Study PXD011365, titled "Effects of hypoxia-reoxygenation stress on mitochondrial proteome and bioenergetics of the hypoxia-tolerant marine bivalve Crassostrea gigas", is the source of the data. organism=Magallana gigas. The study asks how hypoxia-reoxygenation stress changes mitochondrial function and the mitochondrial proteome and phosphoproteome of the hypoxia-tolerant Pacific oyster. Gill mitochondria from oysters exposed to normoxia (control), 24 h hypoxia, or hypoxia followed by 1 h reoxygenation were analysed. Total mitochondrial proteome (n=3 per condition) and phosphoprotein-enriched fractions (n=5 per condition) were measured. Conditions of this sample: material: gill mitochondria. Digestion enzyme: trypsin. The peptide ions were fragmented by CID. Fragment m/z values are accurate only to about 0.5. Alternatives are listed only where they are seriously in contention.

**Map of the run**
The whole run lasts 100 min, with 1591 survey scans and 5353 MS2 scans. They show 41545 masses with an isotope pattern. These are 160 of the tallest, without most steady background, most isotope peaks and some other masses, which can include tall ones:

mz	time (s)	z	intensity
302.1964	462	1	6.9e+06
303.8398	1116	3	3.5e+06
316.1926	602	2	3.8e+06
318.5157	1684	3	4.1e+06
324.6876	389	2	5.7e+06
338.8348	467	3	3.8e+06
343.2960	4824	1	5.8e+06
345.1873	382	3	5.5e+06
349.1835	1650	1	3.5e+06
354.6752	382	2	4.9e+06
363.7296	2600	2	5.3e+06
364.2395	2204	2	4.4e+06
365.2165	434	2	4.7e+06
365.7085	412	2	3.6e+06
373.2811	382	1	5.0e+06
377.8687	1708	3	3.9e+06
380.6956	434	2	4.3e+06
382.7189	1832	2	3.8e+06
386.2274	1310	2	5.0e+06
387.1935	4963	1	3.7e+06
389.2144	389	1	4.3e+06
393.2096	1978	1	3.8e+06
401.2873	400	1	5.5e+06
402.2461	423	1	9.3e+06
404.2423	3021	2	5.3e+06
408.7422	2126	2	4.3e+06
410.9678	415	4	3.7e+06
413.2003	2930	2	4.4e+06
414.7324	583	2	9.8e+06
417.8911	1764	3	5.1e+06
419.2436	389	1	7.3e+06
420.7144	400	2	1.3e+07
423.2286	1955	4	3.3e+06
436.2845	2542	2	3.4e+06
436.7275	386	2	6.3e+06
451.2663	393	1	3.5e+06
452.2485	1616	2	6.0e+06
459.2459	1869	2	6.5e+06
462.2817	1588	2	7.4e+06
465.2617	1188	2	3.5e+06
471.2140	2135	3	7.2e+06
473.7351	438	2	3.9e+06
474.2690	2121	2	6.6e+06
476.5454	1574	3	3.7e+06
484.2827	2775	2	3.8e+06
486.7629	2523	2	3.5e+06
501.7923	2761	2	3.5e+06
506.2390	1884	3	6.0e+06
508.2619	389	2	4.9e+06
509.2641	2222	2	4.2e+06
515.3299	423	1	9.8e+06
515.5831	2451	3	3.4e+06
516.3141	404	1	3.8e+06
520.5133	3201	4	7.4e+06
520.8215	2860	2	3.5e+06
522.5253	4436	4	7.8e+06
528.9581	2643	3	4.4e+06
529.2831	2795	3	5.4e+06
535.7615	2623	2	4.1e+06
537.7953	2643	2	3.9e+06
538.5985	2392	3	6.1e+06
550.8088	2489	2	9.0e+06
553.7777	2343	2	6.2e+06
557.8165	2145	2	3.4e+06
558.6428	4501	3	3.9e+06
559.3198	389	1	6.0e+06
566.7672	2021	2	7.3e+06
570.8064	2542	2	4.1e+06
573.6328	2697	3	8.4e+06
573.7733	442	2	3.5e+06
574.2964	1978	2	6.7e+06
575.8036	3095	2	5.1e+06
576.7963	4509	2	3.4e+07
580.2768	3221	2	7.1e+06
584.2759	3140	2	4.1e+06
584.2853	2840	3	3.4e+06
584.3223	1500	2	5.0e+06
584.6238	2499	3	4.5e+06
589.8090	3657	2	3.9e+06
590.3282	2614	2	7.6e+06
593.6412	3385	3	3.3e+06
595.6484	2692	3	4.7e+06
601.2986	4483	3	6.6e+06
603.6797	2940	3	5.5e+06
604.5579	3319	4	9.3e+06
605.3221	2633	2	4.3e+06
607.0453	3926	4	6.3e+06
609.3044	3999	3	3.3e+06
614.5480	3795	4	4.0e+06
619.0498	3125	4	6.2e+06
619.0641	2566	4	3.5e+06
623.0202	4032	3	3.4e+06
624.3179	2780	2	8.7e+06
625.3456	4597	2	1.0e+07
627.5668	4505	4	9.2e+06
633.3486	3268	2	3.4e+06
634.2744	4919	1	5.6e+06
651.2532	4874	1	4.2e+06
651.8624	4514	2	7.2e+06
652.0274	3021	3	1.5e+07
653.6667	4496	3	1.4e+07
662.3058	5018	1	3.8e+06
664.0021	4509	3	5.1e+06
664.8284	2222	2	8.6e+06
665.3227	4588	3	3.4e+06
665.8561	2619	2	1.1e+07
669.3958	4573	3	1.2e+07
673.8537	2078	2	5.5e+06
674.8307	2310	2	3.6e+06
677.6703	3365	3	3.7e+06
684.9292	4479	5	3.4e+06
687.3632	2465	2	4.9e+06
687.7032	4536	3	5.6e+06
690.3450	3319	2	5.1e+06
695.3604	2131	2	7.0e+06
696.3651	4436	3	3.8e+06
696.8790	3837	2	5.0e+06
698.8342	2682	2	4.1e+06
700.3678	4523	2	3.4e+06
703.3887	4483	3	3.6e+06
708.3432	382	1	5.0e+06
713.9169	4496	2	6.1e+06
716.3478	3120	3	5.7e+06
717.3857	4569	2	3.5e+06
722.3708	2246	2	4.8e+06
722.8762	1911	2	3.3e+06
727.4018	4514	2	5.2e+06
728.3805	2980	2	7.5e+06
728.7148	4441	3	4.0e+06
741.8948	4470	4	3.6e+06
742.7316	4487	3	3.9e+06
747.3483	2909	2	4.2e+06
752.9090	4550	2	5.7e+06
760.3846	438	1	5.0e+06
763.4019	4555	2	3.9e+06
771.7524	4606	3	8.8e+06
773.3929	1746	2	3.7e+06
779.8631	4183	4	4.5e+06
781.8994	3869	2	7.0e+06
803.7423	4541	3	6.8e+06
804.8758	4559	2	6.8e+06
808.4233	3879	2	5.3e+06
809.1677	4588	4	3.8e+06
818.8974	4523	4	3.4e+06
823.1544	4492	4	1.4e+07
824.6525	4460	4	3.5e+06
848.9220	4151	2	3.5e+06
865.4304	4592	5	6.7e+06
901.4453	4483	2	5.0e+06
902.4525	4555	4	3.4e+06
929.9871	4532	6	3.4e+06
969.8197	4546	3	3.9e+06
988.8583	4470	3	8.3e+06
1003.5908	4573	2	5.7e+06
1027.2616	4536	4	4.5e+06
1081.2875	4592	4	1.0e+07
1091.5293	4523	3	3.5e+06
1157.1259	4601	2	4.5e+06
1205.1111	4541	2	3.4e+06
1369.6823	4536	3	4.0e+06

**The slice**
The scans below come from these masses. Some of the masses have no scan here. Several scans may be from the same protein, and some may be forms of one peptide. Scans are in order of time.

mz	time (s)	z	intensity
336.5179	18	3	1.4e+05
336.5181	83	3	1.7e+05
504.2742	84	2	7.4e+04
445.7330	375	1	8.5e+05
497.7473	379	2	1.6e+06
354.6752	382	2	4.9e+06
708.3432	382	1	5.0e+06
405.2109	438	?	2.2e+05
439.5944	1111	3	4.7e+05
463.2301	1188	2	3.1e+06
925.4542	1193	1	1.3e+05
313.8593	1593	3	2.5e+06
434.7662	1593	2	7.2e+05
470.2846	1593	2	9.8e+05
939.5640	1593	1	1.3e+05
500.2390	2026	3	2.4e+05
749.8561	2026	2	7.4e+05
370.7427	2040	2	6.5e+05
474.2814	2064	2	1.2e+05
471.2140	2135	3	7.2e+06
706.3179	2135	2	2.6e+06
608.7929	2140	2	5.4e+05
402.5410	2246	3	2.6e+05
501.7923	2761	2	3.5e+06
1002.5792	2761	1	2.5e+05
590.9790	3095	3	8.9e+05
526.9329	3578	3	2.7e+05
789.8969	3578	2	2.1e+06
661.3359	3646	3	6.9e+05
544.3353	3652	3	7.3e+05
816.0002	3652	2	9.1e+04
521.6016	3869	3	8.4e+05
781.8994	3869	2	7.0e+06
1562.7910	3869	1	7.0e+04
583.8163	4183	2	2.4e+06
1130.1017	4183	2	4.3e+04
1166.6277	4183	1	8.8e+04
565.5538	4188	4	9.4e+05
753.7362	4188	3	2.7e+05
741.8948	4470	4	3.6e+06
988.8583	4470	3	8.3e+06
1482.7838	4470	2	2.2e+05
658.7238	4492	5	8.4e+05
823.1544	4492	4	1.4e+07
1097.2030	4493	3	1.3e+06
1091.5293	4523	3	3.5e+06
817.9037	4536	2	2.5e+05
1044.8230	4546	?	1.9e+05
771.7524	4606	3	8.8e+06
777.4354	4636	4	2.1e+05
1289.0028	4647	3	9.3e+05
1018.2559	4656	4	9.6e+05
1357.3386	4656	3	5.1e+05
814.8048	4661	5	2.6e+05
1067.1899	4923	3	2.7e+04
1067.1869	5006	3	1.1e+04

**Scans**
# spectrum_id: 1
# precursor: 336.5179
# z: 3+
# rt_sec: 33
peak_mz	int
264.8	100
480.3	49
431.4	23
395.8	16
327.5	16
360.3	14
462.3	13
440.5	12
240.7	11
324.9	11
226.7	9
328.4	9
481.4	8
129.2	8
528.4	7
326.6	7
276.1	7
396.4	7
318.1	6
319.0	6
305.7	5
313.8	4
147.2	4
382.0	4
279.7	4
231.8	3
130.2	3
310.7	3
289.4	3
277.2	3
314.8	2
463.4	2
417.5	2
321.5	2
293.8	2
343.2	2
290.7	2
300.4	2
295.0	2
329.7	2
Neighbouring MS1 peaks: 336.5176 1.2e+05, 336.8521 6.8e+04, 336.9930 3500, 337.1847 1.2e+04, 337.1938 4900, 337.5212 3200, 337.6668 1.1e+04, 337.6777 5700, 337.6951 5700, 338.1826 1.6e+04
Candidate: ARDHPAAAAK
Reliability: 0.99
Annotation:
y1-H2O 129.2
y1 147.2
b4^2 or b7^3 240.7
y6^2 264.8
b6^2 324.9
b3 343.2
y4 360.3
b8^2 395.8
y5 or b9^2 431.4
b4-H2O 462.3
b4-H2O+i 463.4
b4 480.3
b4+i 481.4
y6 528.4

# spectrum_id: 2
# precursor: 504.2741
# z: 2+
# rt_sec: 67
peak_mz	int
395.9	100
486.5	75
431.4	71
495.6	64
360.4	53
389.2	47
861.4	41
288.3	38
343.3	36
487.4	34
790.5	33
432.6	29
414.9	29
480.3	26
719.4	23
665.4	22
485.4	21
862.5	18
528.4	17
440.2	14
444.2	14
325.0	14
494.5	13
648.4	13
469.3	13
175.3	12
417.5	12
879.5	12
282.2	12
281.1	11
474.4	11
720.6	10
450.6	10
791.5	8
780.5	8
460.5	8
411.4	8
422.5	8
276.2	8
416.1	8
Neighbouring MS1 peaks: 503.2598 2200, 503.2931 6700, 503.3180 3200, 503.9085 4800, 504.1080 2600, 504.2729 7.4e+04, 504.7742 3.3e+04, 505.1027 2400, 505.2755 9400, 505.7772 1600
Same neutral mass as scan 1, in a different charge state. Recurring here: scan 1's b3, b4, b8^2, y4 and y6.
Candidate: ARDHPAAAAK
Reliability: 0.99
Annotation:
b3 343.3
y4 360.4
b8^2 395.9
y5 431.4
b4 480.3
precursor-H2O^2 495.6
y6 528.4
b6 648.4
y7 665.4
b7 719.4
b7+i 720.6
y8 780.5
b8 790.5
b8+i 791.5
b9 861.4
b9+i 862.5

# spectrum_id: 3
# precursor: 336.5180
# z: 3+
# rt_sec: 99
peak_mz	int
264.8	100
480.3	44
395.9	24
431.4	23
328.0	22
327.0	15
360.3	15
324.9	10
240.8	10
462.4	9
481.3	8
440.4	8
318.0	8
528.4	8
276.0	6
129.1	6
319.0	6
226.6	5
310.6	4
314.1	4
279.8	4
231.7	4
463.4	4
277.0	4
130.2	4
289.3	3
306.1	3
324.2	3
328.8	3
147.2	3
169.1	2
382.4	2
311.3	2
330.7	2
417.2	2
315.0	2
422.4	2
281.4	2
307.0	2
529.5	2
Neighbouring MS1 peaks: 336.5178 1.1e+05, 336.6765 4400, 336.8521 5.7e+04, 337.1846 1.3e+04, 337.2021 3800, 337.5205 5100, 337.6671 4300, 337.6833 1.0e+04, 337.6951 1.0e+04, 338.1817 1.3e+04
Same precursor as scan 1. Shared peaks include that scan's b4, b6^2, b8^2, y1, y4, y6 and y6^2.
Candidate: ARDHPAAAAK
Reliability: 0.99
Annotation:
y1 147.2
b4^2 or b7^3 240.8
y6^2 264.8
b6^2 324.9
y4 360.3
b8^2 395.9
y5 or b9^2 431.4
b4-H2O 462.4
b4-H2O+i 463.4
b4 480.3
b4+i 481.3
y6 528.4
y6+i 529.5

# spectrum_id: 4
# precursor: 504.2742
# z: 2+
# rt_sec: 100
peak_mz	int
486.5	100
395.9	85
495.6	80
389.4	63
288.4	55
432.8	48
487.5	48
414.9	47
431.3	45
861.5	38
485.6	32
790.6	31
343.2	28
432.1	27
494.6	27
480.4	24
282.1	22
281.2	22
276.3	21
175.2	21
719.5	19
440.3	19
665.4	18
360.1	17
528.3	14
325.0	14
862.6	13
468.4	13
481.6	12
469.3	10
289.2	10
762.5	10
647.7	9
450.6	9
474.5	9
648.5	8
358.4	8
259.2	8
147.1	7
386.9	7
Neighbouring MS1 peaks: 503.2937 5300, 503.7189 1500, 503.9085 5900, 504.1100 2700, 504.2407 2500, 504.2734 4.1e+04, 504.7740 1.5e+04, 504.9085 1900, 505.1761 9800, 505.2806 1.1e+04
The same precursor as scan 2. Recurring here: scan 2's b7, b8, b8^2, b9, y4, y5, y6 and y7.
Candidate: ARDHPAAAAK
Reliability: 0.99
Annotation:
y1 147.1
b3 343.2
y4 360.1
b8-H2O^2 386.9
b8^2 395.9
y5 431.3
b4 480.4
precursor-H2O^2 495.6
y6 528.3
y7 665.4
b7 719.5
y8-H2O or a8 762.5
b8 790.6
b9 861.5
b9+i 862.6

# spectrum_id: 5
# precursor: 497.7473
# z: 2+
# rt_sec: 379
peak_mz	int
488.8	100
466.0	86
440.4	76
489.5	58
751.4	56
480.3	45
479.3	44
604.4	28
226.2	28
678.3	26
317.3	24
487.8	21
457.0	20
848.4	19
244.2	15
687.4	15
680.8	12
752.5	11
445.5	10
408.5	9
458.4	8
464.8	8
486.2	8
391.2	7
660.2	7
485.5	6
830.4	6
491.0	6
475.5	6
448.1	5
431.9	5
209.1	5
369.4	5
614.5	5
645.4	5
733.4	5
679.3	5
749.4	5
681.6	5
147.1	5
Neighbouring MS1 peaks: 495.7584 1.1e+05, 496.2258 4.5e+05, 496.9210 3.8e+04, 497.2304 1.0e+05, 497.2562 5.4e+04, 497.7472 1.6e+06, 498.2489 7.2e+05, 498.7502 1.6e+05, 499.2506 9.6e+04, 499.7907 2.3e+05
Candidate: DKM[+15.9949]TADAVK
Reliability: 0.99
Annotation:
y1 147.1
b2-H2O 226.2
b2 244.2
y3 317.3
b3 391.2
y8^2 440.4
precursor-H2O^2 488.8
y6 604.4
b6-H2O 660.2
b6 678.3
b6+i 679.3
y7-H2O 733.4
b7 749.4
y7 751.4
y7+i 752.5
b8-H2O 830.4
b8 848.4

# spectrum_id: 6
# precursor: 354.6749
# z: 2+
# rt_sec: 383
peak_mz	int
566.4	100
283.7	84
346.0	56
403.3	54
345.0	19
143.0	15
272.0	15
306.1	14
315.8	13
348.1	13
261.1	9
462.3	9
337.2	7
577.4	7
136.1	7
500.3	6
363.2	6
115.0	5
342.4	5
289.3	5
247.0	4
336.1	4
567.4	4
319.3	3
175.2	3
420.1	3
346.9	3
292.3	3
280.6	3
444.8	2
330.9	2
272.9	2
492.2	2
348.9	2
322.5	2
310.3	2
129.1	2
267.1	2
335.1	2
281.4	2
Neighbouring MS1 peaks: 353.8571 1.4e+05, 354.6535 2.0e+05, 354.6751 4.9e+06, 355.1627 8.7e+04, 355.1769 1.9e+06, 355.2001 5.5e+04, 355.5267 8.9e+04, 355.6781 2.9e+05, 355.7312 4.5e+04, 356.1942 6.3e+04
Candidate: AAYGGGGR
Reliability: 0.95
Annotation:
a2 115.0
imm. Y 136.1
b2 143.0
y1 175.2
y3-NH3 272.0
y6^2 283.7
y3 289.3
b3 306.1
b4 363.2
y5 403.3
b5 420.1
y6 566.4
y6+i 567.4

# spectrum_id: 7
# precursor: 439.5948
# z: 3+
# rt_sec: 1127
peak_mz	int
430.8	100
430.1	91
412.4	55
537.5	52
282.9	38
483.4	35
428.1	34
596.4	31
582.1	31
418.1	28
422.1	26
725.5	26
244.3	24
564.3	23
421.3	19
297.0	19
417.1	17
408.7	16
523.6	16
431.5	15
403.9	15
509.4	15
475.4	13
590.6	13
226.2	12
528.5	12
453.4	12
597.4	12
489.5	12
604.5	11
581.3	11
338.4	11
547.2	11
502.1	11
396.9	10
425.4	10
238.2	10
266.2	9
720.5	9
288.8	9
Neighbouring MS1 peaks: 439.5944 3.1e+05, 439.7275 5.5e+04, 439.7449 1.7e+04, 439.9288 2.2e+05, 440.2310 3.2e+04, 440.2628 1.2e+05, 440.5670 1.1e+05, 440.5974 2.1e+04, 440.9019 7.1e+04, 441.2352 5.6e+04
Candidate: HQKVVEIAPAPK
Reliability: 0.99
Annotation:
a2 238.2
y2 244.3
b2 266.2
y4 412.4
b7^2 418.1
b8^2 or y9-H2O^2 453.4
y5 483.4
b9^2 502.1
b10^2 537.5
y11^2 590.6
y6 596.4
y6+i 597.4
y7 725.5

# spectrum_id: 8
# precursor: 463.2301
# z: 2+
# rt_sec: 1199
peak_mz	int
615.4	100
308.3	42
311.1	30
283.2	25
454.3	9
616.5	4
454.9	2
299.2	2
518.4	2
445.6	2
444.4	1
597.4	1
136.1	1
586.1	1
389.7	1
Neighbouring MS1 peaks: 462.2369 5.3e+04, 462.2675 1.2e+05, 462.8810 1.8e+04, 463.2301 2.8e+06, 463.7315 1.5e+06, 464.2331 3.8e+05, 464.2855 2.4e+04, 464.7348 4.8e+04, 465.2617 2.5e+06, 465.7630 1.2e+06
Candidate: FYPTQNR
Reliability: 0.99
Annotation:
a2 283.2
y5^2 308.3
b2 311.1
precursor-H2O^2 454.3
y5 615.4
y5+i 616.5

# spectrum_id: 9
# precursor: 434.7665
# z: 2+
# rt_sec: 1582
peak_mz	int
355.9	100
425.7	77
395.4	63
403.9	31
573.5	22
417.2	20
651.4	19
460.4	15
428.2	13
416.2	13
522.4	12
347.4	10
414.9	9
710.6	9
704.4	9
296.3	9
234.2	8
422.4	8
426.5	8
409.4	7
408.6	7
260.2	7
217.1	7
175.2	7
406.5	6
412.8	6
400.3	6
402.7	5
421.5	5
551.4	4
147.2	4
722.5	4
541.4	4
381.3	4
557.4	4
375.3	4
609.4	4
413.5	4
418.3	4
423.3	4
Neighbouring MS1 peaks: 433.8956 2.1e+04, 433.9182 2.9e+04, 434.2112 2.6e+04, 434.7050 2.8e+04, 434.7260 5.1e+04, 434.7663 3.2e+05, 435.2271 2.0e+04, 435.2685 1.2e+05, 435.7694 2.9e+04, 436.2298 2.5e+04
Candidate: GTHILSIK
Reliability: 0.99
Annotation:
y1 147.2
y2 260.2
b3 296.3
y3 347.4
y6^2 355.9
a4 381.3
y7^2 406.5
b4 409.4
precursor-H2O^2 425.7
y4 460.4
b5 522.4
y5 573.5
b6 609.4
y6 710.6
b7 722.5

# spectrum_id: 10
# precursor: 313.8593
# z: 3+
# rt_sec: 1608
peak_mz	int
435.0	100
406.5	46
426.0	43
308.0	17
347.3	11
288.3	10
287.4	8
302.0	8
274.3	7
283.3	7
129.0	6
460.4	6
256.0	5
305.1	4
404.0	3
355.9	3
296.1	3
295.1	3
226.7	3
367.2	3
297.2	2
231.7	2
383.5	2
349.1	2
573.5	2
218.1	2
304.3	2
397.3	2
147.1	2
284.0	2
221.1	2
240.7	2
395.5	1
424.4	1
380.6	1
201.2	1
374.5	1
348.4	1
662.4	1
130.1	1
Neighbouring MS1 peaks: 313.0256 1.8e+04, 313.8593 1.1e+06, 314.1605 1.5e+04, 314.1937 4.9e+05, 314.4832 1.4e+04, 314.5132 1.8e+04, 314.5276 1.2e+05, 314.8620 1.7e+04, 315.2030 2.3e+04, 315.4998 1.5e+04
Against scan 9, the neutral mass is about 71.04 Da heavier. The two peak together, so the shorter may have broken off the longer in the ion source. Shared peaks include scan 9's y3, y4, y6^2 and y7^2. Moved by the same mass: scan 9's b3 to 367.2 (b4 here).
Candidate: AGTHILSIK
Reliability: 0.99
Annotation:
b2 129.0
y5^2 287.4
b6-H2O^2 288.3
precursor-H2O^3 308.0
y3 347.3
y6^2 355.9
b4 367.2
y7^2 406.5
y8-H2O^2 426.0
y8^2 435.0
y4 460.4

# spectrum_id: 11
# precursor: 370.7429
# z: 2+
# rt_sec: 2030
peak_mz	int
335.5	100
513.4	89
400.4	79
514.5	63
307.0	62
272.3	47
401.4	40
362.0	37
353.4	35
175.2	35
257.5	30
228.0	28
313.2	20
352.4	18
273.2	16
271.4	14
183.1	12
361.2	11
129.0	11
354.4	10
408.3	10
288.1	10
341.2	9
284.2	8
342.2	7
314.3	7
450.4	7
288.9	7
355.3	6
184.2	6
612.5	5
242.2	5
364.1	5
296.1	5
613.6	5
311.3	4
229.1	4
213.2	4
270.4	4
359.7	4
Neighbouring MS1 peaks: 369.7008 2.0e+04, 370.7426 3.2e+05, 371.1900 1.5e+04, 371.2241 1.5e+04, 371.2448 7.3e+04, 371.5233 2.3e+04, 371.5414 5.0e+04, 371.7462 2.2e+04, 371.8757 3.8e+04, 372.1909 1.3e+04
Candidate: AGVLKPR
Reliability: 0.99
Annotation:
b2 129.0
y1 175.2
b3 228.0
y4^2 257.5
y2 272.3
y5^2 307.0
a4 313.2
y6^2 335.5
b4 341.2
precursor-H2O^2 362.0
y3 400.4
y4 513.4
y5 612.5

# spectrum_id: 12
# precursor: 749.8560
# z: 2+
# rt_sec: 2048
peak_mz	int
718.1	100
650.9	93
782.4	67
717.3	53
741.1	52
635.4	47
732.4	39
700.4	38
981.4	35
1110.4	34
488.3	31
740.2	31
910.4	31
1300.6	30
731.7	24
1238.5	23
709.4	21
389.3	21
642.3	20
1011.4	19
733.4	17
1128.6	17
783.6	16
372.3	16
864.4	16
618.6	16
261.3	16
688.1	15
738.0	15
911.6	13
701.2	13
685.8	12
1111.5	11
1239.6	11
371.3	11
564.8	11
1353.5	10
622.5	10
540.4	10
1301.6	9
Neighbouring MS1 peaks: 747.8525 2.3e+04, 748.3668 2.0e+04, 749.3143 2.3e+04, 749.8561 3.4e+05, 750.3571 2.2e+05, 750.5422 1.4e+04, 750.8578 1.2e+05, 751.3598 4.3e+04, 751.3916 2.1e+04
Candidate: VVGDM[+15.9949]AQFM[+15.9949]VQNK
Reliability: 0.99
Annotation:
y2 261.3
b4 371.3
y3 389.3
y4 488.3
y9^2 564.8
y10^2 622.5
y5 635.4
y11^2 650.9
y12^2 700.4
b7 717.3
precursor-H2O^2 741.1
y6 782.4
y6+i 783.6
b8 864.4
y7 910.4
y8 981.4
b9 1011.4
b10 1110.4
y9 1128.6
b11 1238.5
b11+i 1239.6
y11 1300.6
y11+i 1301.6

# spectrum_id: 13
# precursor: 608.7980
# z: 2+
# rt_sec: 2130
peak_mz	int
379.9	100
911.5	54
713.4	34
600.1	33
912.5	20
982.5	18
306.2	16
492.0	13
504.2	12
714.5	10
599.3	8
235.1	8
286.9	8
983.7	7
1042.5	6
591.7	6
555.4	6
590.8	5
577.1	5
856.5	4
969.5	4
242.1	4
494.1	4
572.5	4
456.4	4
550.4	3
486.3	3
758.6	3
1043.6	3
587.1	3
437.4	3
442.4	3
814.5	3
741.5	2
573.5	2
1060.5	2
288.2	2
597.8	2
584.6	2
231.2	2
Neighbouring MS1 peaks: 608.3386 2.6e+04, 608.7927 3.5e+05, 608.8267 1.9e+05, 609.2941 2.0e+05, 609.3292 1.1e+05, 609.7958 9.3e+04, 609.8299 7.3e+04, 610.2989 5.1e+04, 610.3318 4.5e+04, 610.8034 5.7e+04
Candidate: SM[+15.9949]APTPPTGWR
Reliability: 0.90
Annotation:
b2 235.1
b3-H2O 288.2
b3 306.2
y8^2 456.4
b5-H2O 486.3
y9^2 492.0
b5 504.2
y5-NH3 599.3
precursor-H2O^2 600.1
y6 713.4
y6+i 714.5
y7 814.5
b9 856.5
y8 911.5
y8+i 912.5
y9 982.5
y9+i 983.7
b10 1042.5
b10+i 1043.6

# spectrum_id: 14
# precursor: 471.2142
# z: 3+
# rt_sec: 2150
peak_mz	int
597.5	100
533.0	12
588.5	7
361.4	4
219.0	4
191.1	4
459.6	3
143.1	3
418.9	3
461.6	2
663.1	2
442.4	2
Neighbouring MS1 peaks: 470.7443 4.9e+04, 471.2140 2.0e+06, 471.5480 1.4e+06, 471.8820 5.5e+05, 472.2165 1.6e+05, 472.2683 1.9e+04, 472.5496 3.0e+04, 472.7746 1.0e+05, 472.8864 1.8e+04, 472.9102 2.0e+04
Candidate: SMEEVDENFRR
Reliability: 0.99
Annotation:
a2 191.1
b2 219.0
y5^2 361.4
y6^2 418.9
y8^2 533.0
y9^2 597.5

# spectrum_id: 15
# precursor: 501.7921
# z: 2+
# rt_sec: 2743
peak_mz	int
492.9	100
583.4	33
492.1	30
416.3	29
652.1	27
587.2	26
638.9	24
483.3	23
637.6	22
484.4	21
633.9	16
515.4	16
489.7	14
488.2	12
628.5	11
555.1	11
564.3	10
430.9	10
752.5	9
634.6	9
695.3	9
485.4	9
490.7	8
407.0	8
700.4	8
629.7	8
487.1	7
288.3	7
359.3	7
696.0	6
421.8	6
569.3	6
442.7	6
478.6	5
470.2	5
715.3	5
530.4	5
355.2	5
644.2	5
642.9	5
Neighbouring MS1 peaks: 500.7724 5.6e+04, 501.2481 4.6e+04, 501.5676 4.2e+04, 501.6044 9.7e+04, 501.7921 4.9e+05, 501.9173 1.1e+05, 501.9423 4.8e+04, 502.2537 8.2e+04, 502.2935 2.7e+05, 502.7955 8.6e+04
Candidate: AATMLVGALR
Reliability: 0.99
Annotation:
y2 288.3
y3 359.3
y4 416.3
y8^2 430.9
b5-H2O 470.2
b5 488.2
precursor-H2O^2 492.9
y5 515.4
b6-H2O 569.3
b6 587.2
y6 628.5
b7 644.2
b8 715.3

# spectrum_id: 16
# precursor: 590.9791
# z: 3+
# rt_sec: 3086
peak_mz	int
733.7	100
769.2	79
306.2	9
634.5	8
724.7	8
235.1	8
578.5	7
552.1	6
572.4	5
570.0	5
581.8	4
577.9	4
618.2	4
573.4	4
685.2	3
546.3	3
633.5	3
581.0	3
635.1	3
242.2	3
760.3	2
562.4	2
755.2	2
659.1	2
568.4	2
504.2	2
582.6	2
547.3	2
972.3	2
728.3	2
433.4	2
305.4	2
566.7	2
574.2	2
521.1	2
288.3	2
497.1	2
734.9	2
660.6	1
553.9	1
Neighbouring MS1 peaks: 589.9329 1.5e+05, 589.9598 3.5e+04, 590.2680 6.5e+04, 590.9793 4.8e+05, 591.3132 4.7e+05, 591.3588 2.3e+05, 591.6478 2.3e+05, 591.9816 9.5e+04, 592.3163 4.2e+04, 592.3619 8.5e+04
Relative to scan 13, this peptide measures about 554.33 Da heavier. Shared peaks include scan 13's b2 and b3. Shifted by that mass, divided by the ion's charge: that scan's y8^2 to 733.7 (y13^2 here), y9^2 to 769.2 (y14^2 here).
Candidate: SM[+15.9949]APTPPTGWRDVLVK
Reliability: 0.90
Annotation:
b2 235.1
b3 306.2
y11^2 634.5
y12^2 685.2
y13^2 733.7
y14^2 769.2

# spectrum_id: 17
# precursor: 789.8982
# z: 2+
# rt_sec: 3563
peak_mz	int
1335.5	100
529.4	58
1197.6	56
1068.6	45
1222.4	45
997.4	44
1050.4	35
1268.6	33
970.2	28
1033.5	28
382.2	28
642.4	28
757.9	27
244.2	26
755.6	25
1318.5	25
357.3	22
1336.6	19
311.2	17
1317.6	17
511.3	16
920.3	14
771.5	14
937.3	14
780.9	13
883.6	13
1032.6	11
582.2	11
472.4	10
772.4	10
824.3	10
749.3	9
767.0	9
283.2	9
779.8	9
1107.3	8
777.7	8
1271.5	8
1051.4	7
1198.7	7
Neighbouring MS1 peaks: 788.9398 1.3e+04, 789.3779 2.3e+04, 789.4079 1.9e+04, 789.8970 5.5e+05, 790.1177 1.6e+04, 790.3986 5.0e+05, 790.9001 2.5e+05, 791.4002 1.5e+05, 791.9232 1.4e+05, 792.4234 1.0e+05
Candidate: M[+15.9949]YAEANQLLGDIPK
Reliability: 0.99
Annotation:
y2 244.2
a2 283.2
b2 311.2
y3 357.3
b3 382.2
y4 472.4
b4 or y5-H2O 511.3
y5 529.4
b5 582.2
y6 642.4
y7 755.6
precursor-H2O^2 780.9
b7 824.3
y8 883.6
b8-NH3 920.3
b8 937.3
y9 997.4
b9-NH3 1033.5
b9 1050.4
b9+i 1051.4
y10 1068.6
b10 1107.3
y11 1197.6
y11+i 1198.7
b11 1222.4
y12 1268.6
b12-H2O 1317.6
b12-NH3 1318.5
b12 1335.5
b12+i 1336.6

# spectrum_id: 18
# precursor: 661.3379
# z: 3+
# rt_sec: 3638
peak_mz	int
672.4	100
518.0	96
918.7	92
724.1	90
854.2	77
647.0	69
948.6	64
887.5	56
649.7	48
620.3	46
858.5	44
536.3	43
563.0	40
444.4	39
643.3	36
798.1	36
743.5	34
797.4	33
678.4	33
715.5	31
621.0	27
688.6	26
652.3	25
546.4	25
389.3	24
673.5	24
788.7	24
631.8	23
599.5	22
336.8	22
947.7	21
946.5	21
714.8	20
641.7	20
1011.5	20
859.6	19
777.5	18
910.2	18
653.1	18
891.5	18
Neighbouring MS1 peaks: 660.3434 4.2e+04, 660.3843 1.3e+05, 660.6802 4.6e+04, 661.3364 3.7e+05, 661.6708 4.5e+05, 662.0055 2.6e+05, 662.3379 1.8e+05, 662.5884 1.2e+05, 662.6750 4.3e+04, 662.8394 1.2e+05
Candidate: RATSEAEAAFGNGALFLEK
Reliability: 0.99
Annotation:
y3 389.3
b9^2 444.4
b10^2 518.0
y4 536.3
b11^2 546.4
b13^2 631.8
y5 649.7
b15-H2O^2 714.8
b15^2 724.1
y7 777.5
b16^2 797.4
b17^2 854.2
b9 887.5
y8 891.5
b18^2 918.7
y9 948.6

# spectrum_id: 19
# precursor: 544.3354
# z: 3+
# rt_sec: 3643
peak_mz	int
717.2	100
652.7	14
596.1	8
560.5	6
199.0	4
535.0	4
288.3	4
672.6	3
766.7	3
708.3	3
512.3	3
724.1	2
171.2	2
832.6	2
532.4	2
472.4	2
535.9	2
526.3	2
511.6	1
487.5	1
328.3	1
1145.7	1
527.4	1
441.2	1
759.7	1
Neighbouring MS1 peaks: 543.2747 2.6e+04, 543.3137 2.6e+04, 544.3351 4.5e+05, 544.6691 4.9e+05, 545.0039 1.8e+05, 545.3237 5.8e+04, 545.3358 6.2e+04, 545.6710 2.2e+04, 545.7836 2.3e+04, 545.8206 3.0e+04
Candidate: VVEIAPAPKLPLDIR
Reliability: 0.99
Annotation:
a2 171.2
b2 199.0
y2 288.3
b3 328.3
b5 512.3
y10^2 560.5
y11^2 596.1
y12^2 652.7
b13^2 672.6
y13^2 717.2
y14^2 766.7

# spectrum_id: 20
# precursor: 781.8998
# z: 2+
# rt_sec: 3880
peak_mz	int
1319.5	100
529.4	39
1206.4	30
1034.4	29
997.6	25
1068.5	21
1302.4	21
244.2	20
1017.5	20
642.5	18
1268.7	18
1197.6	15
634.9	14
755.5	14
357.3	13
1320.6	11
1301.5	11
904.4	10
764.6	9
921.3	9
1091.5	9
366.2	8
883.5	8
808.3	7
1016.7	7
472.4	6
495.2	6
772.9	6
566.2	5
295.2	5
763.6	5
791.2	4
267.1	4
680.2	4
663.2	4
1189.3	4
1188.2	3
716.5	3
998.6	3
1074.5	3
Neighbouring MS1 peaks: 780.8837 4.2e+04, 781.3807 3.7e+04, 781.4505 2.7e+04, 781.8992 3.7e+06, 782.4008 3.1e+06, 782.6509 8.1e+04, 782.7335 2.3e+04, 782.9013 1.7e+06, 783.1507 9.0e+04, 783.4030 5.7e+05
Relative to scan 17, this peptide measures about 16.00 Da lighter. Recurring here: scan 17's y5, y6, y7, y8, y9, y10, y11 and y12. Shifted by that mass: that scan's b2 to 295.2, b3 to 366.2, b5 to 566.2, b7 to 808.3, b8 to 921.3.
Candidate: MYAEANQLLGDIPK
Reliability: 0.99
Annotation:
y2 244.2
a2 267.1
b2 295.2
y3 357.3
b3 366.2
y4 472.4
b4 495.2
y5 529.4
b5 566.2
y12^2 634.9
y6 642.5
b6-NH3 663.2
b6 680.2
y13^2 716.5
y7 755.5
precursor-H2O^2 772.9
b7-NH3 791.2
b7 808.3
y8 883.5
b8-NH3 904.4
b8 921.3
y9 997.6
y9+i 998.6
b9-NH3 1017.5
b9 1034.4
y10 1068.5
b10-NH3 1074.5
b10 1091.5
b11-NH3 1189.3
y11 1197.6
b11 1206.4
y12 1268.7
b12-H2O 1301.5
b12-NH3 1302.4
b12 1319.5
b12+i 1320.6

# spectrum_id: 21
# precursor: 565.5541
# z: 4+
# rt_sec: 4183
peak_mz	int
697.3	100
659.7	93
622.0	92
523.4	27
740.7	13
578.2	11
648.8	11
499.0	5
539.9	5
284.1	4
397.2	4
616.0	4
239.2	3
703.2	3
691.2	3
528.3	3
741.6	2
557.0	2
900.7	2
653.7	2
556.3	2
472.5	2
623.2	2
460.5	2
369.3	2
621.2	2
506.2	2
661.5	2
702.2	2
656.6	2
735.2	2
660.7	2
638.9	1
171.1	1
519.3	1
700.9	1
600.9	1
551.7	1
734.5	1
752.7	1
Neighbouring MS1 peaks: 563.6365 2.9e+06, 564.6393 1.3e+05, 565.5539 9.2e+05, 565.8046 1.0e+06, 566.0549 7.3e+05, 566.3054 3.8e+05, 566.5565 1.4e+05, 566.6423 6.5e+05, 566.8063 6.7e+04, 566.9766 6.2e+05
Candidate: GLLLMDTTFRDAHQSLLATR
Reliability: 0.99
Annotation:
b3 284.1
b4 397.2
y12^3 472.5
y9^2 499.0
b5 528.3
y14^3 539.9
y15^3 578.2
y16^3 622.0
b11-H2O^2 623.2
y17^3 659.7
y18^3 697.3
b16^2 900.7

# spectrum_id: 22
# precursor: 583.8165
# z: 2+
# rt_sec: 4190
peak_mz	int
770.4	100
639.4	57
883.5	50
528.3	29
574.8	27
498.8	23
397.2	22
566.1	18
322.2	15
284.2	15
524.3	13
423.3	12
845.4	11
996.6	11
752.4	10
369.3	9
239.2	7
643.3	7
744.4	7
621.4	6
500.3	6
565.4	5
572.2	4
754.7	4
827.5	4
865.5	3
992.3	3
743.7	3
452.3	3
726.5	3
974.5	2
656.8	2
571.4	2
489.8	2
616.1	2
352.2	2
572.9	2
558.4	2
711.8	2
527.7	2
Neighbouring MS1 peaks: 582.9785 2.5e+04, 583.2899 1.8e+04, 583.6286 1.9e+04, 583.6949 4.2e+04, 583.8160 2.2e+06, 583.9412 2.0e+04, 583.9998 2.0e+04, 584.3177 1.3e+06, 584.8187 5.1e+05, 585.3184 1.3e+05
Relative to scan 21, the neutral mass is about 1092.57 Da lighter. The peaks in common include that scan's b3, b4 and b5.
Candidate: GLLLMDTTFR
Reliability: 0.99
Annotation:
b3 284.2
y2 322.2
a4 369.3
b4 397.2
y3 423.3
y8-H2O^2 489.8
y8^2 498.8
a5 500.3
y4 524.3
b5 528.3
precursor-H2O^2 574.8
y5-H2O 621.4
y5 639.4
b6 643.3
b7-H2O 726.5
b7 744.4
y6-H2O 752.4
y6 770.4
b8-H2O 827.5
b8 845.4
y7-H2O 865.5
y7 883.5
b9-H2O 974.5
y8 996.6

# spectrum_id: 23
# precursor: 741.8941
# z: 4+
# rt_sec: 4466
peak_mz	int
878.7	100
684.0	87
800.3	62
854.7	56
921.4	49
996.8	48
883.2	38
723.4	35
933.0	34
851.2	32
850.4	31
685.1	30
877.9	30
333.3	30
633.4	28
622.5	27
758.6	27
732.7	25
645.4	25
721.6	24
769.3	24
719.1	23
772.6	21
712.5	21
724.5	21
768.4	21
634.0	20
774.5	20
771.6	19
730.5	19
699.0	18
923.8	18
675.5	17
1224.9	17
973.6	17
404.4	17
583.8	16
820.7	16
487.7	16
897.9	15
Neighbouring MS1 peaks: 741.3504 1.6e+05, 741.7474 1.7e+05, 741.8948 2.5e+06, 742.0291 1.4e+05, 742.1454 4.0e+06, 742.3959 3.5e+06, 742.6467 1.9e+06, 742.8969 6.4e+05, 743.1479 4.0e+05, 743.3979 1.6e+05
Candidate: LQVEHTVTEEVTGIDLVQSQIQIAEGK
Reliability: 0.90
Annotation:
y3 333.3
y4 404.4
b10^2 583.8
b11^2 633.4
y6 645.4
b12^2 684.0
b13^2 712.5
y7 758.6
b14^2 769.3
y14^2 771.6
y15^2 800.3
y16^2 850.4
b16^2 883.2
b17-H2O^2 923.8
y9 973.6
b18^2 996.8
b22^2 1224.9

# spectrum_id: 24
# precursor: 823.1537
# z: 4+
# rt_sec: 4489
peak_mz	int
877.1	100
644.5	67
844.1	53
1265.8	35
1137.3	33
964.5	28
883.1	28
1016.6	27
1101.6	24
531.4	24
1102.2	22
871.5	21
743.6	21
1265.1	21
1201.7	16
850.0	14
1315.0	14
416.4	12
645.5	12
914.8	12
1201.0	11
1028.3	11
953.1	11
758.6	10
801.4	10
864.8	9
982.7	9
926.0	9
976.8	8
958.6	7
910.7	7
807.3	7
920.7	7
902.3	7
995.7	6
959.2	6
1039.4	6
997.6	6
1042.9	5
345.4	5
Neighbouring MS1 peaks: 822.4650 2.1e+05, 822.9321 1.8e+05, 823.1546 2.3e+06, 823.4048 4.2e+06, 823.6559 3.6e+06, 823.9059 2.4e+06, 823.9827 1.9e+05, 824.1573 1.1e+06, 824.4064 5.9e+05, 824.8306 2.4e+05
Candidate: ENGVDAIHPGYGFLSERDDFAQQVLDAGIR
Reliability: 0.99
Annotation:
y3 345.4
y4 416.4
y5 531.4
y6 644.5
y6+i 645.5
y7 743.6
b22^3 807.3
b16^2 844.1
b23^3 850.0
y23^3 864.8
y8 871.5
b24^3 883.1
y16^2 910.7
b25^3 920.7
y25^3 926.0
y26^3 964.5
b27^3 or y9-NH3 982.7
y27^3 997.6
y28^3 1016.6
b19-H2O^2 1028.3
b29^3 1039.4
b20-H2O^2 1101.6
b21-H2O^2 1137.3
b23-H2O^2 1265.1

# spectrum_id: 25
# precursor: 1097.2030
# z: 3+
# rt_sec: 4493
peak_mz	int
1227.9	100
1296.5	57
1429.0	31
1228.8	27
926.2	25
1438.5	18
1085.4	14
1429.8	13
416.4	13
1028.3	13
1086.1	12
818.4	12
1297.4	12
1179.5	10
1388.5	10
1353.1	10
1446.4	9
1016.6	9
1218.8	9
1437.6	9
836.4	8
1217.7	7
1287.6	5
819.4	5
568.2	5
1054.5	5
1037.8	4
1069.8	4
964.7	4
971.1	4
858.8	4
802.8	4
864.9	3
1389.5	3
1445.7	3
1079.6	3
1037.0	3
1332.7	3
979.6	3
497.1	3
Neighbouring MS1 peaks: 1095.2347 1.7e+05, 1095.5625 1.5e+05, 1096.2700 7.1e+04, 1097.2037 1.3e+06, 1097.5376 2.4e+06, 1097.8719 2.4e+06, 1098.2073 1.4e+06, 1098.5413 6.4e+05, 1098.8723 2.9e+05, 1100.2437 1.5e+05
Same neutral mass as scan 24, at another charge and at about the same time. Recurring here: that scan's y4, y25^3 and y28^3.
Candidate: ENGVDAIHPGYGFLSERDDFAQQVLDAGIR
Reliability: 0.90
Annotation:
y4 416.4
b5-H2O 497.1
b6-H2O 568.2
y14^2 802.8
b8-H2O 818.4
b8 836.4
y25^3 926.2
b18^2 979.6
y28^3 1016.6
b19-H2O^2 1028.3
b19^2 1037.0
y29^3 1054.5
y21^2 1179.5
y11 1217.7
y22-H2O^2 1218.8
y22^2 1227.9
y23^2 1296.5
y12 1332.7
y24^2 1353.1
y25^2 1388.5
b26-H2O^2 1429.0
b26^2 1437.6
y26^2 1445.7

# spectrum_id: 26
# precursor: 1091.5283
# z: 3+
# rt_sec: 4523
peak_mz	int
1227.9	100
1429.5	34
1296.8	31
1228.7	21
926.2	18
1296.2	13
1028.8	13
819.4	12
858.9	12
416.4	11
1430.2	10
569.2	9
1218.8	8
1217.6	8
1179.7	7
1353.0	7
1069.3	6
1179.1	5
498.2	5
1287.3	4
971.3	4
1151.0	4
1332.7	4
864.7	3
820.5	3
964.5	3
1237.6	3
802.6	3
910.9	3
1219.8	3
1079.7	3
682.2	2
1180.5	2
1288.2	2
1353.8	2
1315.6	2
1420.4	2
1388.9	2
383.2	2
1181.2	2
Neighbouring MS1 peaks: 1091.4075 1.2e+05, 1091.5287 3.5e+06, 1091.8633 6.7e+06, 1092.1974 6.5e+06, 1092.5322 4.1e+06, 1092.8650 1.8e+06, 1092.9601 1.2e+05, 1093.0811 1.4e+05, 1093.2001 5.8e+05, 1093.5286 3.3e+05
Candidate: EN[-17.0265]GVDAIHPGYGFLSERDDFAQQVLDAGIR
Reliability: 0.35
Annotation:
b4 383.2
y4 416.4
b5 498.2
b6 569.2
b7 682.2
b8 819.4
b8+i 820.5
y23^3 864.7
y25^3 926.2
y26^3 964.5
b19^2 1028.8
y21^2 1179.1
y11 1217.6
y22-H2O^2 1218.8
y22^2 1227.9
y23-H2O^2 1287.3
y23^2 1296.2
y12 1332.7
b26^2 1429.5

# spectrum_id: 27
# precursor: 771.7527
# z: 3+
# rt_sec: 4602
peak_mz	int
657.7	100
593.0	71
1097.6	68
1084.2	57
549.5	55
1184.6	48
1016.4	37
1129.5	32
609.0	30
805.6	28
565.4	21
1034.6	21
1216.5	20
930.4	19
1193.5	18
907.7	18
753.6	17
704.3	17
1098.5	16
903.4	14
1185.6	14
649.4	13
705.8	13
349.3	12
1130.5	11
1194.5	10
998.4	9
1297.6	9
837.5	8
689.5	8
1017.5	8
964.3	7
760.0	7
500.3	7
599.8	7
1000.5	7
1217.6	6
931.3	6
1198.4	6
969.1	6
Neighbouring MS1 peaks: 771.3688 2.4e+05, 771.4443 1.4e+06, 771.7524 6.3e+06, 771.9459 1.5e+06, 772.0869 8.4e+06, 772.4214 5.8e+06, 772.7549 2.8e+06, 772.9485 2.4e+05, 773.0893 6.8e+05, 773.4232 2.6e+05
Candidate: LDSALGFAGAIISPYYDSLLVK
Reliability: 0.90
Annotation:
b5 500.3
y9^2 549.5
b12^2 565.4
y10^2 593.0
b13-H2O^2 599.8
b13^2 609.0
y11^2 649.4
b14^2 657.7
b7 704.3
y12^2 705.8
y15^2 805.6
y7 837.5
b10 903.4
y17^2 907.7
y18^2 964.3
b19-H2O^2 969.1
b11-H2O 998.4
y8 1000.5
b11 1016.4
b11+i 1017.5
b21^2 1084.2
y9 1097.6
y9+i 1098.5
b12 1129.5
b12+i 1130.5
y10 1184.6
y10+i 1185.6
b13 1216.5
b13+i 1217.6
y11 1297.6

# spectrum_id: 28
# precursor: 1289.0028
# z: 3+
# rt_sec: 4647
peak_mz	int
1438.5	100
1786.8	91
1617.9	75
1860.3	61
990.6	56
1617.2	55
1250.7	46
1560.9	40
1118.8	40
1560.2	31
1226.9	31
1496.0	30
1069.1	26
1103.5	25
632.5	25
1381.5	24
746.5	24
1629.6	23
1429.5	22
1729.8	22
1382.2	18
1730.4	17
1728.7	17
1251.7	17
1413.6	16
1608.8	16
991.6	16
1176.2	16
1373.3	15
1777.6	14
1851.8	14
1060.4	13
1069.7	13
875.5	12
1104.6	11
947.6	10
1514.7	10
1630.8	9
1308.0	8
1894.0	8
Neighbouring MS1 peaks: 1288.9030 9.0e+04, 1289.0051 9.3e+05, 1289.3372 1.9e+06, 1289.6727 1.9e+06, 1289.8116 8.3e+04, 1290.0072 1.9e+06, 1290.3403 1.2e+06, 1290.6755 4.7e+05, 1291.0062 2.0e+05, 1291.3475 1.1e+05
Candidate: TNIPFLLNVLQHDQFLSGVVDTYFIDENPQLFK
Reliability: 0.90
Annotation:
y5 632.5
y6 746.5
y7 875.5
b16^2 947.6
y8 990.6
y8+i 991.6
b19^2 1069.1
y9 1103.5
y9+i 1104.6
b20^2 1118.8
b21^2 1176.2
b22^2 1226.9
y10 1250.7
y10+i 1251.7
b23^2 1308.0
b24^2 1381.5
y11 1413.6
b25-H2O^2 1429.5
b25^2 1438.5
b26^2 1496.0
y12 1514.7
b27^2 1560.2
b28^2 1617.2
y13 1629.6
y13+i 1630.8
y14 1728.7
b30^2 1729.8
b31-H2O^2 1777.6
b31^2 1786.8
b32^2 1860.3
b16 1894.0

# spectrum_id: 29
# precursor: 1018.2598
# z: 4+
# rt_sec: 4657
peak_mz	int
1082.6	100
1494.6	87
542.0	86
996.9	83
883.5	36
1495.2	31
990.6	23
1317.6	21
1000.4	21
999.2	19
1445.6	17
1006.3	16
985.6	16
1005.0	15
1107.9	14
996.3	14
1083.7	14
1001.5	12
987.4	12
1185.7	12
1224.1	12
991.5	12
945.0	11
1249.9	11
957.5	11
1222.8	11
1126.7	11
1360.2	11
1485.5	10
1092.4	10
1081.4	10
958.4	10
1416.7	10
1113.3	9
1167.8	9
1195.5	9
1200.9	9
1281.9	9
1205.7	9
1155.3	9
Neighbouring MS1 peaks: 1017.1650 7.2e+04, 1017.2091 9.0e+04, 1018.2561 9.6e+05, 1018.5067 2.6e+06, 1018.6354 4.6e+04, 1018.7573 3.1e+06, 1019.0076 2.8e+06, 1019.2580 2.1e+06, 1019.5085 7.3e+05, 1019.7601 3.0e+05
Candidate: EMVEDRAEELSFPVSVIEYFQGYLGVPPGGYPEPLR
Reliability: 0.90
Annotation:
y10^2 542.0
y9 985.6
y10 1082.6
y10+i 1083.7
y20^2 1126.7
y24^2 1317.6
b23^2 1360.2
b24^2 1416.7
b25^2 1445.6
b26^2 1494.6

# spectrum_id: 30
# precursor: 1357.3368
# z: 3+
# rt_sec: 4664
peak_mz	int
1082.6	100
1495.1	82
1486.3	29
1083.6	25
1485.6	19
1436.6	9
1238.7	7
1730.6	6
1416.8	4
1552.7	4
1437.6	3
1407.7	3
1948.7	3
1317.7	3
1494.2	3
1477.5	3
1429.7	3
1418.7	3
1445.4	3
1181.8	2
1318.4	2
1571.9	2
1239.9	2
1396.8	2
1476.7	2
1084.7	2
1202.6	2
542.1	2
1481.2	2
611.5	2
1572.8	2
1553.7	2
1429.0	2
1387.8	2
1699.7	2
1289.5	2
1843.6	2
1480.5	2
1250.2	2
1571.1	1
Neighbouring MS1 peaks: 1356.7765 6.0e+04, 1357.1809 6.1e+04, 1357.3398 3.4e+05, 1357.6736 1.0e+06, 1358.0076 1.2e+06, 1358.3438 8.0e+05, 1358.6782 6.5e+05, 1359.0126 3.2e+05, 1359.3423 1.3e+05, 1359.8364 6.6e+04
Same neutral mass as scan 29, in a different charge state and at about the same time. Shared peaks include scan 29's b24^2, b25^2, b26^2, y10, y10^2 and y24^2.
Candidate: EMVEDRAEELSFPVSVIEYFQGYLGVPPGGYPEPLR
Reliability: 0.90
Annotation:
y10^2 542.1
y5 611.5
y10 1082.6
y10+i 1083.6
y11 1181.8
b10 1202.6
y12 1238.7
y12+i 1239.9
b11 1289.5
y24^2 1317.7
b24-H2O^2 1407.7
b24^2 1416.8
b12-H2O 1418.7
b12 1436.6
b12+i 1437.6
b25^2 1445.4
b26-H2O^2 1485.6
b26^2 1495.1
y15 1571.9
y15+i 1572.8
b31^2 1730.6
b35^2 1948.7

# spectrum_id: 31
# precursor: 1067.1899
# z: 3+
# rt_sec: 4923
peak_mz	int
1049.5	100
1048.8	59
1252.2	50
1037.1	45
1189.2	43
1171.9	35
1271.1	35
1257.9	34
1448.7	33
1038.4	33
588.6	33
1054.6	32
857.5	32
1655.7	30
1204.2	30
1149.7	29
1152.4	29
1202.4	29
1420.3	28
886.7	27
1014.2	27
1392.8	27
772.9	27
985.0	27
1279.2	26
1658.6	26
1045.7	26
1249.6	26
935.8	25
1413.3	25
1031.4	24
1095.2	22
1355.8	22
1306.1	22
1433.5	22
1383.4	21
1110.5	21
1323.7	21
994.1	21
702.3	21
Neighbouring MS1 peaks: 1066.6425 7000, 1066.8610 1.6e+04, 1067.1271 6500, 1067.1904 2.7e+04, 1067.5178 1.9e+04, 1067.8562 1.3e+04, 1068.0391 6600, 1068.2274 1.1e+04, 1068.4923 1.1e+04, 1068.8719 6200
Candidate: FVGYENAGTVEFLLDPSGQYYFIEVNAR at M+1
Reliability: 0.55
Close rivals: FVGYENAGTVEFLLDPSGQYYFIEVN[+0.9840]AR - 0.05
The 1 Da shift has two readings: isotope or deamidation.
Annotation (first sequence):
y15^2 886.7
b10 1038.4
b22^2 1249.6
b23^2 1306.1
b25^2 1420.3
y25^2 1448.7
b15 1655.7
y14 1658.6

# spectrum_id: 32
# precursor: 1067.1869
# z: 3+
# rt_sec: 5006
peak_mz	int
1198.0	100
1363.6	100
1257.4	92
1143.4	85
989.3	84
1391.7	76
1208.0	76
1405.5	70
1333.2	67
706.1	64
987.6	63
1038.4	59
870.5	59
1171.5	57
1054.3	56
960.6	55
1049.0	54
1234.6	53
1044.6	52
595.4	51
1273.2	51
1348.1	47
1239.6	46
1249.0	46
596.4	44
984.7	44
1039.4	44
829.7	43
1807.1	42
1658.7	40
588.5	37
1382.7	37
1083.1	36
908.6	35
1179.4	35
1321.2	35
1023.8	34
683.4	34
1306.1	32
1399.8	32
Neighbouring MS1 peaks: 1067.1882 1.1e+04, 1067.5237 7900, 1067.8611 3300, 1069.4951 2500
Candidate: FVGYENAGTVEFLLDPSGQYYFIEVNAR at M+1
Reliability: 0.45
Annotation:
y5 588.5
b10 1038.4
b10+i 1039.4
b23^2 1306.1
y14 1658.7

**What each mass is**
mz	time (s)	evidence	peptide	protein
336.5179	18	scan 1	ARDHPAAAAK	Pyruvate carboxylase (A0A8W8HSZ2)
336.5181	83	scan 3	ARDHPAAAAK	Pyruvate carboxylase (A0A8W8HSZ2)
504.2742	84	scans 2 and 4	ARDHPAAAAK	Pyruvate carboxylase (A0A8W8HSZ2)
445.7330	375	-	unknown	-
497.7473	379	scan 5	DKM[+15.9949]TADAVK	Pyruvate carboxylase (A0A8W8HSZ2)
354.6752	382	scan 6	AAYGGGGR	Pyruvate carboxylase (A0A8W8HSZ2)
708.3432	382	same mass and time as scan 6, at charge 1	AAYGGGGR	Pyruvate carboxylase (A0A8W8HSZ2)
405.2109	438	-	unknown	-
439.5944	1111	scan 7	HQKVVEIAPAPK	Pyruvate carboxylase (A0A8W8HSZ2)
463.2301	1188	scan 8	FYPTQNR	Pyruvate carboxylase (A0A8W8HSZ2)
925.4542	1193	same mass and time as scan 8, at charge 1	FYPTQNR	Pyruvate carboxylase (A0A8W8HSZ2)
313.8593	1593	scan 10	AGTHILSIK	Pyruvate carboxylase (A0A8W8HSZ2)
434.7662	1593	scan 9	GTHILSIK	Pyruvate carboxylase (A0A8W8HSZ2)
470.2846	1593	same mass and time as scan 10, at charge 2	AGTHILSIK	Pyruvate carboxylase (A0A8W8HSZ2)
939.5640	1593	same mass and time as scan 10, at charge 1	AGTHILSIK	Pyruvate carboxylase (A0A8W8HSZ2)
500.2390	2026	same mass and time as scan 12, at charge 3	VVGDM[+15.9949]AQFM[+15.9949]VQNK	Pyruvate carboxylase (A0A8W8HSZ2)
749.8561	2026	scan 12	VVGDM[+15.9949]AQFM[+15.9949]VQNK	Pyruvate carboxylase (A0A8W8HSZ2)
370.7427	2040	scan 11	AGVLKPR	Pyruvate carboxylase (A0A8W8HSZ2)
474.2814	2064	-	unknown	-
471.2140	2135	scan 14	SMEEVDENFRR	Pyruvate carboxylase (A0A8W8HSZ2)
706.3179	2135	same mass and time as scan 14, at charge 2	SMEEVDENFRR	Pyruvate carboxylase (A0A8W8HSZ2)
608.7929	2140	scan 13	SM[+15.9949]APTPPTGWR	Pyruvate carboxylase (A0A8W8HSZ2)
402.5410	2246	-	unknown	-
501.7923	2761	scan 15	AATMLVGALR	Pyruvate carboxylase (A0A8W8HSZ2)
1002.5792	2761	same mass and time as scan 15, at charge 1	AATMLVGALR	Pyruvate carboxylase (A0A8W8HSZ2)
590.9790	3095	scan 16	SM[+15.9949]APTPPTGWRDVLVK	Pyruvate carboxylase (A0A8W8HSZ2)
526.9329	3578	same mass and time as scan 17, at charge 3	M[+15.9949]YAEANQLLGDIPK	Pyruvate carboxylase (A0A8W8HSZ2)
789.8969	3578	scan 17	M[+15.9949]YAEANQLLGDIPK	Pyruvate carboxylase (A0A8W8HSZ2)
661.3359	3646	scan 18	RATSEAEAAFGNGALFLEK	Pyruvate carboxylase (A0A8W8HSZ2)
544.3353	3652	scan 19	VVEIAPAPKLPLDIR	Pyruvate carboxylase (A0A8W8HSZ2)
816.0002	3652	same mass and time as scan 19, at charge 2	VVEIAPAPKLPLDIR	Pyruvate carboxylase (A0A8W8HSZ2)
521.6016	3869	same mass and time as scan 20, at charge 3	MYAEANQLLGDIPK	Pyruvate carboxylase (A0A8W8HSZ2)
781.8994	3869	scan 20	MYAEANQLLGDIPK	Pyruvate carboxylase (A0A8W8HSZ2)
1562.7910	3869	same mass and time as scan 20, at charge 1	MYAEANQLLGDIPK	Pyruvate carboxylase (A0A8W8HSZ2)
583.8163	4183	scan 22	GLLLMDTTFR	Pyruvate carboxylase (A0A8W8HSZ2)
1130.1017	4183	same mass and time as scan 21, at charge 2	GLLLMDTTFRDAHQSLLATR	Pyruvate carboxylase (A0A8W8HSZ2)
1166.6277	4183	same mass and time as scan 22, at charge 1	GLLLMDTTFR	Pyruvate carboxylase (A0A8W8HSZ2)
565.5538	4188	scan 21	GLLLMDTTFRDAHQSLLATR	Pyruvate carboxylase (A0A8W8HSZ2)
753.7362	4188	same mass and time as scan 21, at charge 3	GLLLMDTTFRDAHQSLLATR	Pyruvate carboxylase (A0A8W8HSZ2)
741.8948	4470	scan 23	LQVEHTVTEEVTGIDLVQSQIQIAEGK	Pyruvate carboxylase (A0A8W8HSZ2)
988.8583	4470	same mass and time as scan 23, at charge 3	LQVEHTVTEEVTGIDLVQSQIQIAEGK	Pyruvate carboxylase (A0A8W8HSZ2)
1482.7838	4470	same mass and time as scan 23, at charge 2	LQVEHTVTEEVTGIDLVQSQIQIAEGK	Pyruvate carboxylase (A0A8W8HSZ2)
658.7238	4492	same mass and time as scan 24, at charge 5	ENGVDAIHPGYGFLSERDDFAQQVLDAGIR	Pyruvate carboxylase (A0A8W8HSZ2)
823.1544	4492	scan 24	ENGVDAIHPGYGFLSERDDFAQQVLDAGIR	Pyruvate carboxylase (A0A8W8HSZ2)
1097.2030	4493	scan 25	ENGVDAIHPGYGFLSERDDFAQQVLDAGIR	Pyruvate carboxylase (A0A8W8HSZ2)
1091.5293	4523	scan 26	EN[-17.0265]GVDAIHPGYGFLSERDDFAQQVLDAGIR (only a guess)	Pyruvate carboxylase (A0A8W8HSZ2), if the peptide is right
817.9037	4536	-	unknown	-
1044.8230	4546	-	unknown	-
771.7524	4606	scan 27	LDSALGFAGAIISPYYDSLLVK	Pyruvate carboxylase (A0A8W8HSZ2)
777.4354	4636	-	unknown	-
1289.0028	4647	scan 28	TNIPFLLNVLQHDQFLSGVVDTYFIDENPQLFK	Pyruvate carboxylase (A0A8W8HSZ2)
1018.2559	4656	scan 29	EMVEDRAEELSFPVSVIEYFQGYLGVPPGGYPEPLR	Pyruvate carboxylase (A0A8W8HSZ2)
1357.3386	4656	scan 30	EMVEDRAEELSFPVSVIEYFQGYLGVPPGGYPEPLR	Pyruvate carboxylase (A0A8W8HSZ2)
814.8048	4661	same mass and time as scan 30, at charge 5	EMVEDRAEELSFPVSVIEYFQGYLGVPPGGYPEPLR	Pyruvate carboxylase (A0A8W8HSZ2)
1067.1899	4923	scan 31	FVGYENAGTVEFLLDPSGQYYFIEVNAR at M+1 (uncertain)	Pyruvate carboxylase (A0A8W8HSZ2), if the peptide is right
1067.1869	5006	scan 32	FVGYENAGTVEFLLDPSGQYYFIEVNAR at M+1 (only a guess)	Pyruvate carboxylase (A0A8W8HSZ2), if the peptide is right

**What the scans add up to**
- Scans 1, 2, 3, 4, 5, 6, 7, 8, 9, 10, 11, 12, 13, 14, 15, 16, 17, 18, 19, 20, 21, 22, 23, 24, 25, 27, 28, 29 and 30: 23 peptides of Pyruvate carboxylase (A0A8W8HSZ2, Magallana gigas). These scans cover residues 125-154, 212-219, 226-254, 288-314, 346-372, 424-445, 450-459, 474-513, 572-587, 602-621, 773-781, 784-800, 933-946, 953-965 and 969-1004 of its 1220 residues. Scans 26, 31 and 32 may belong here too.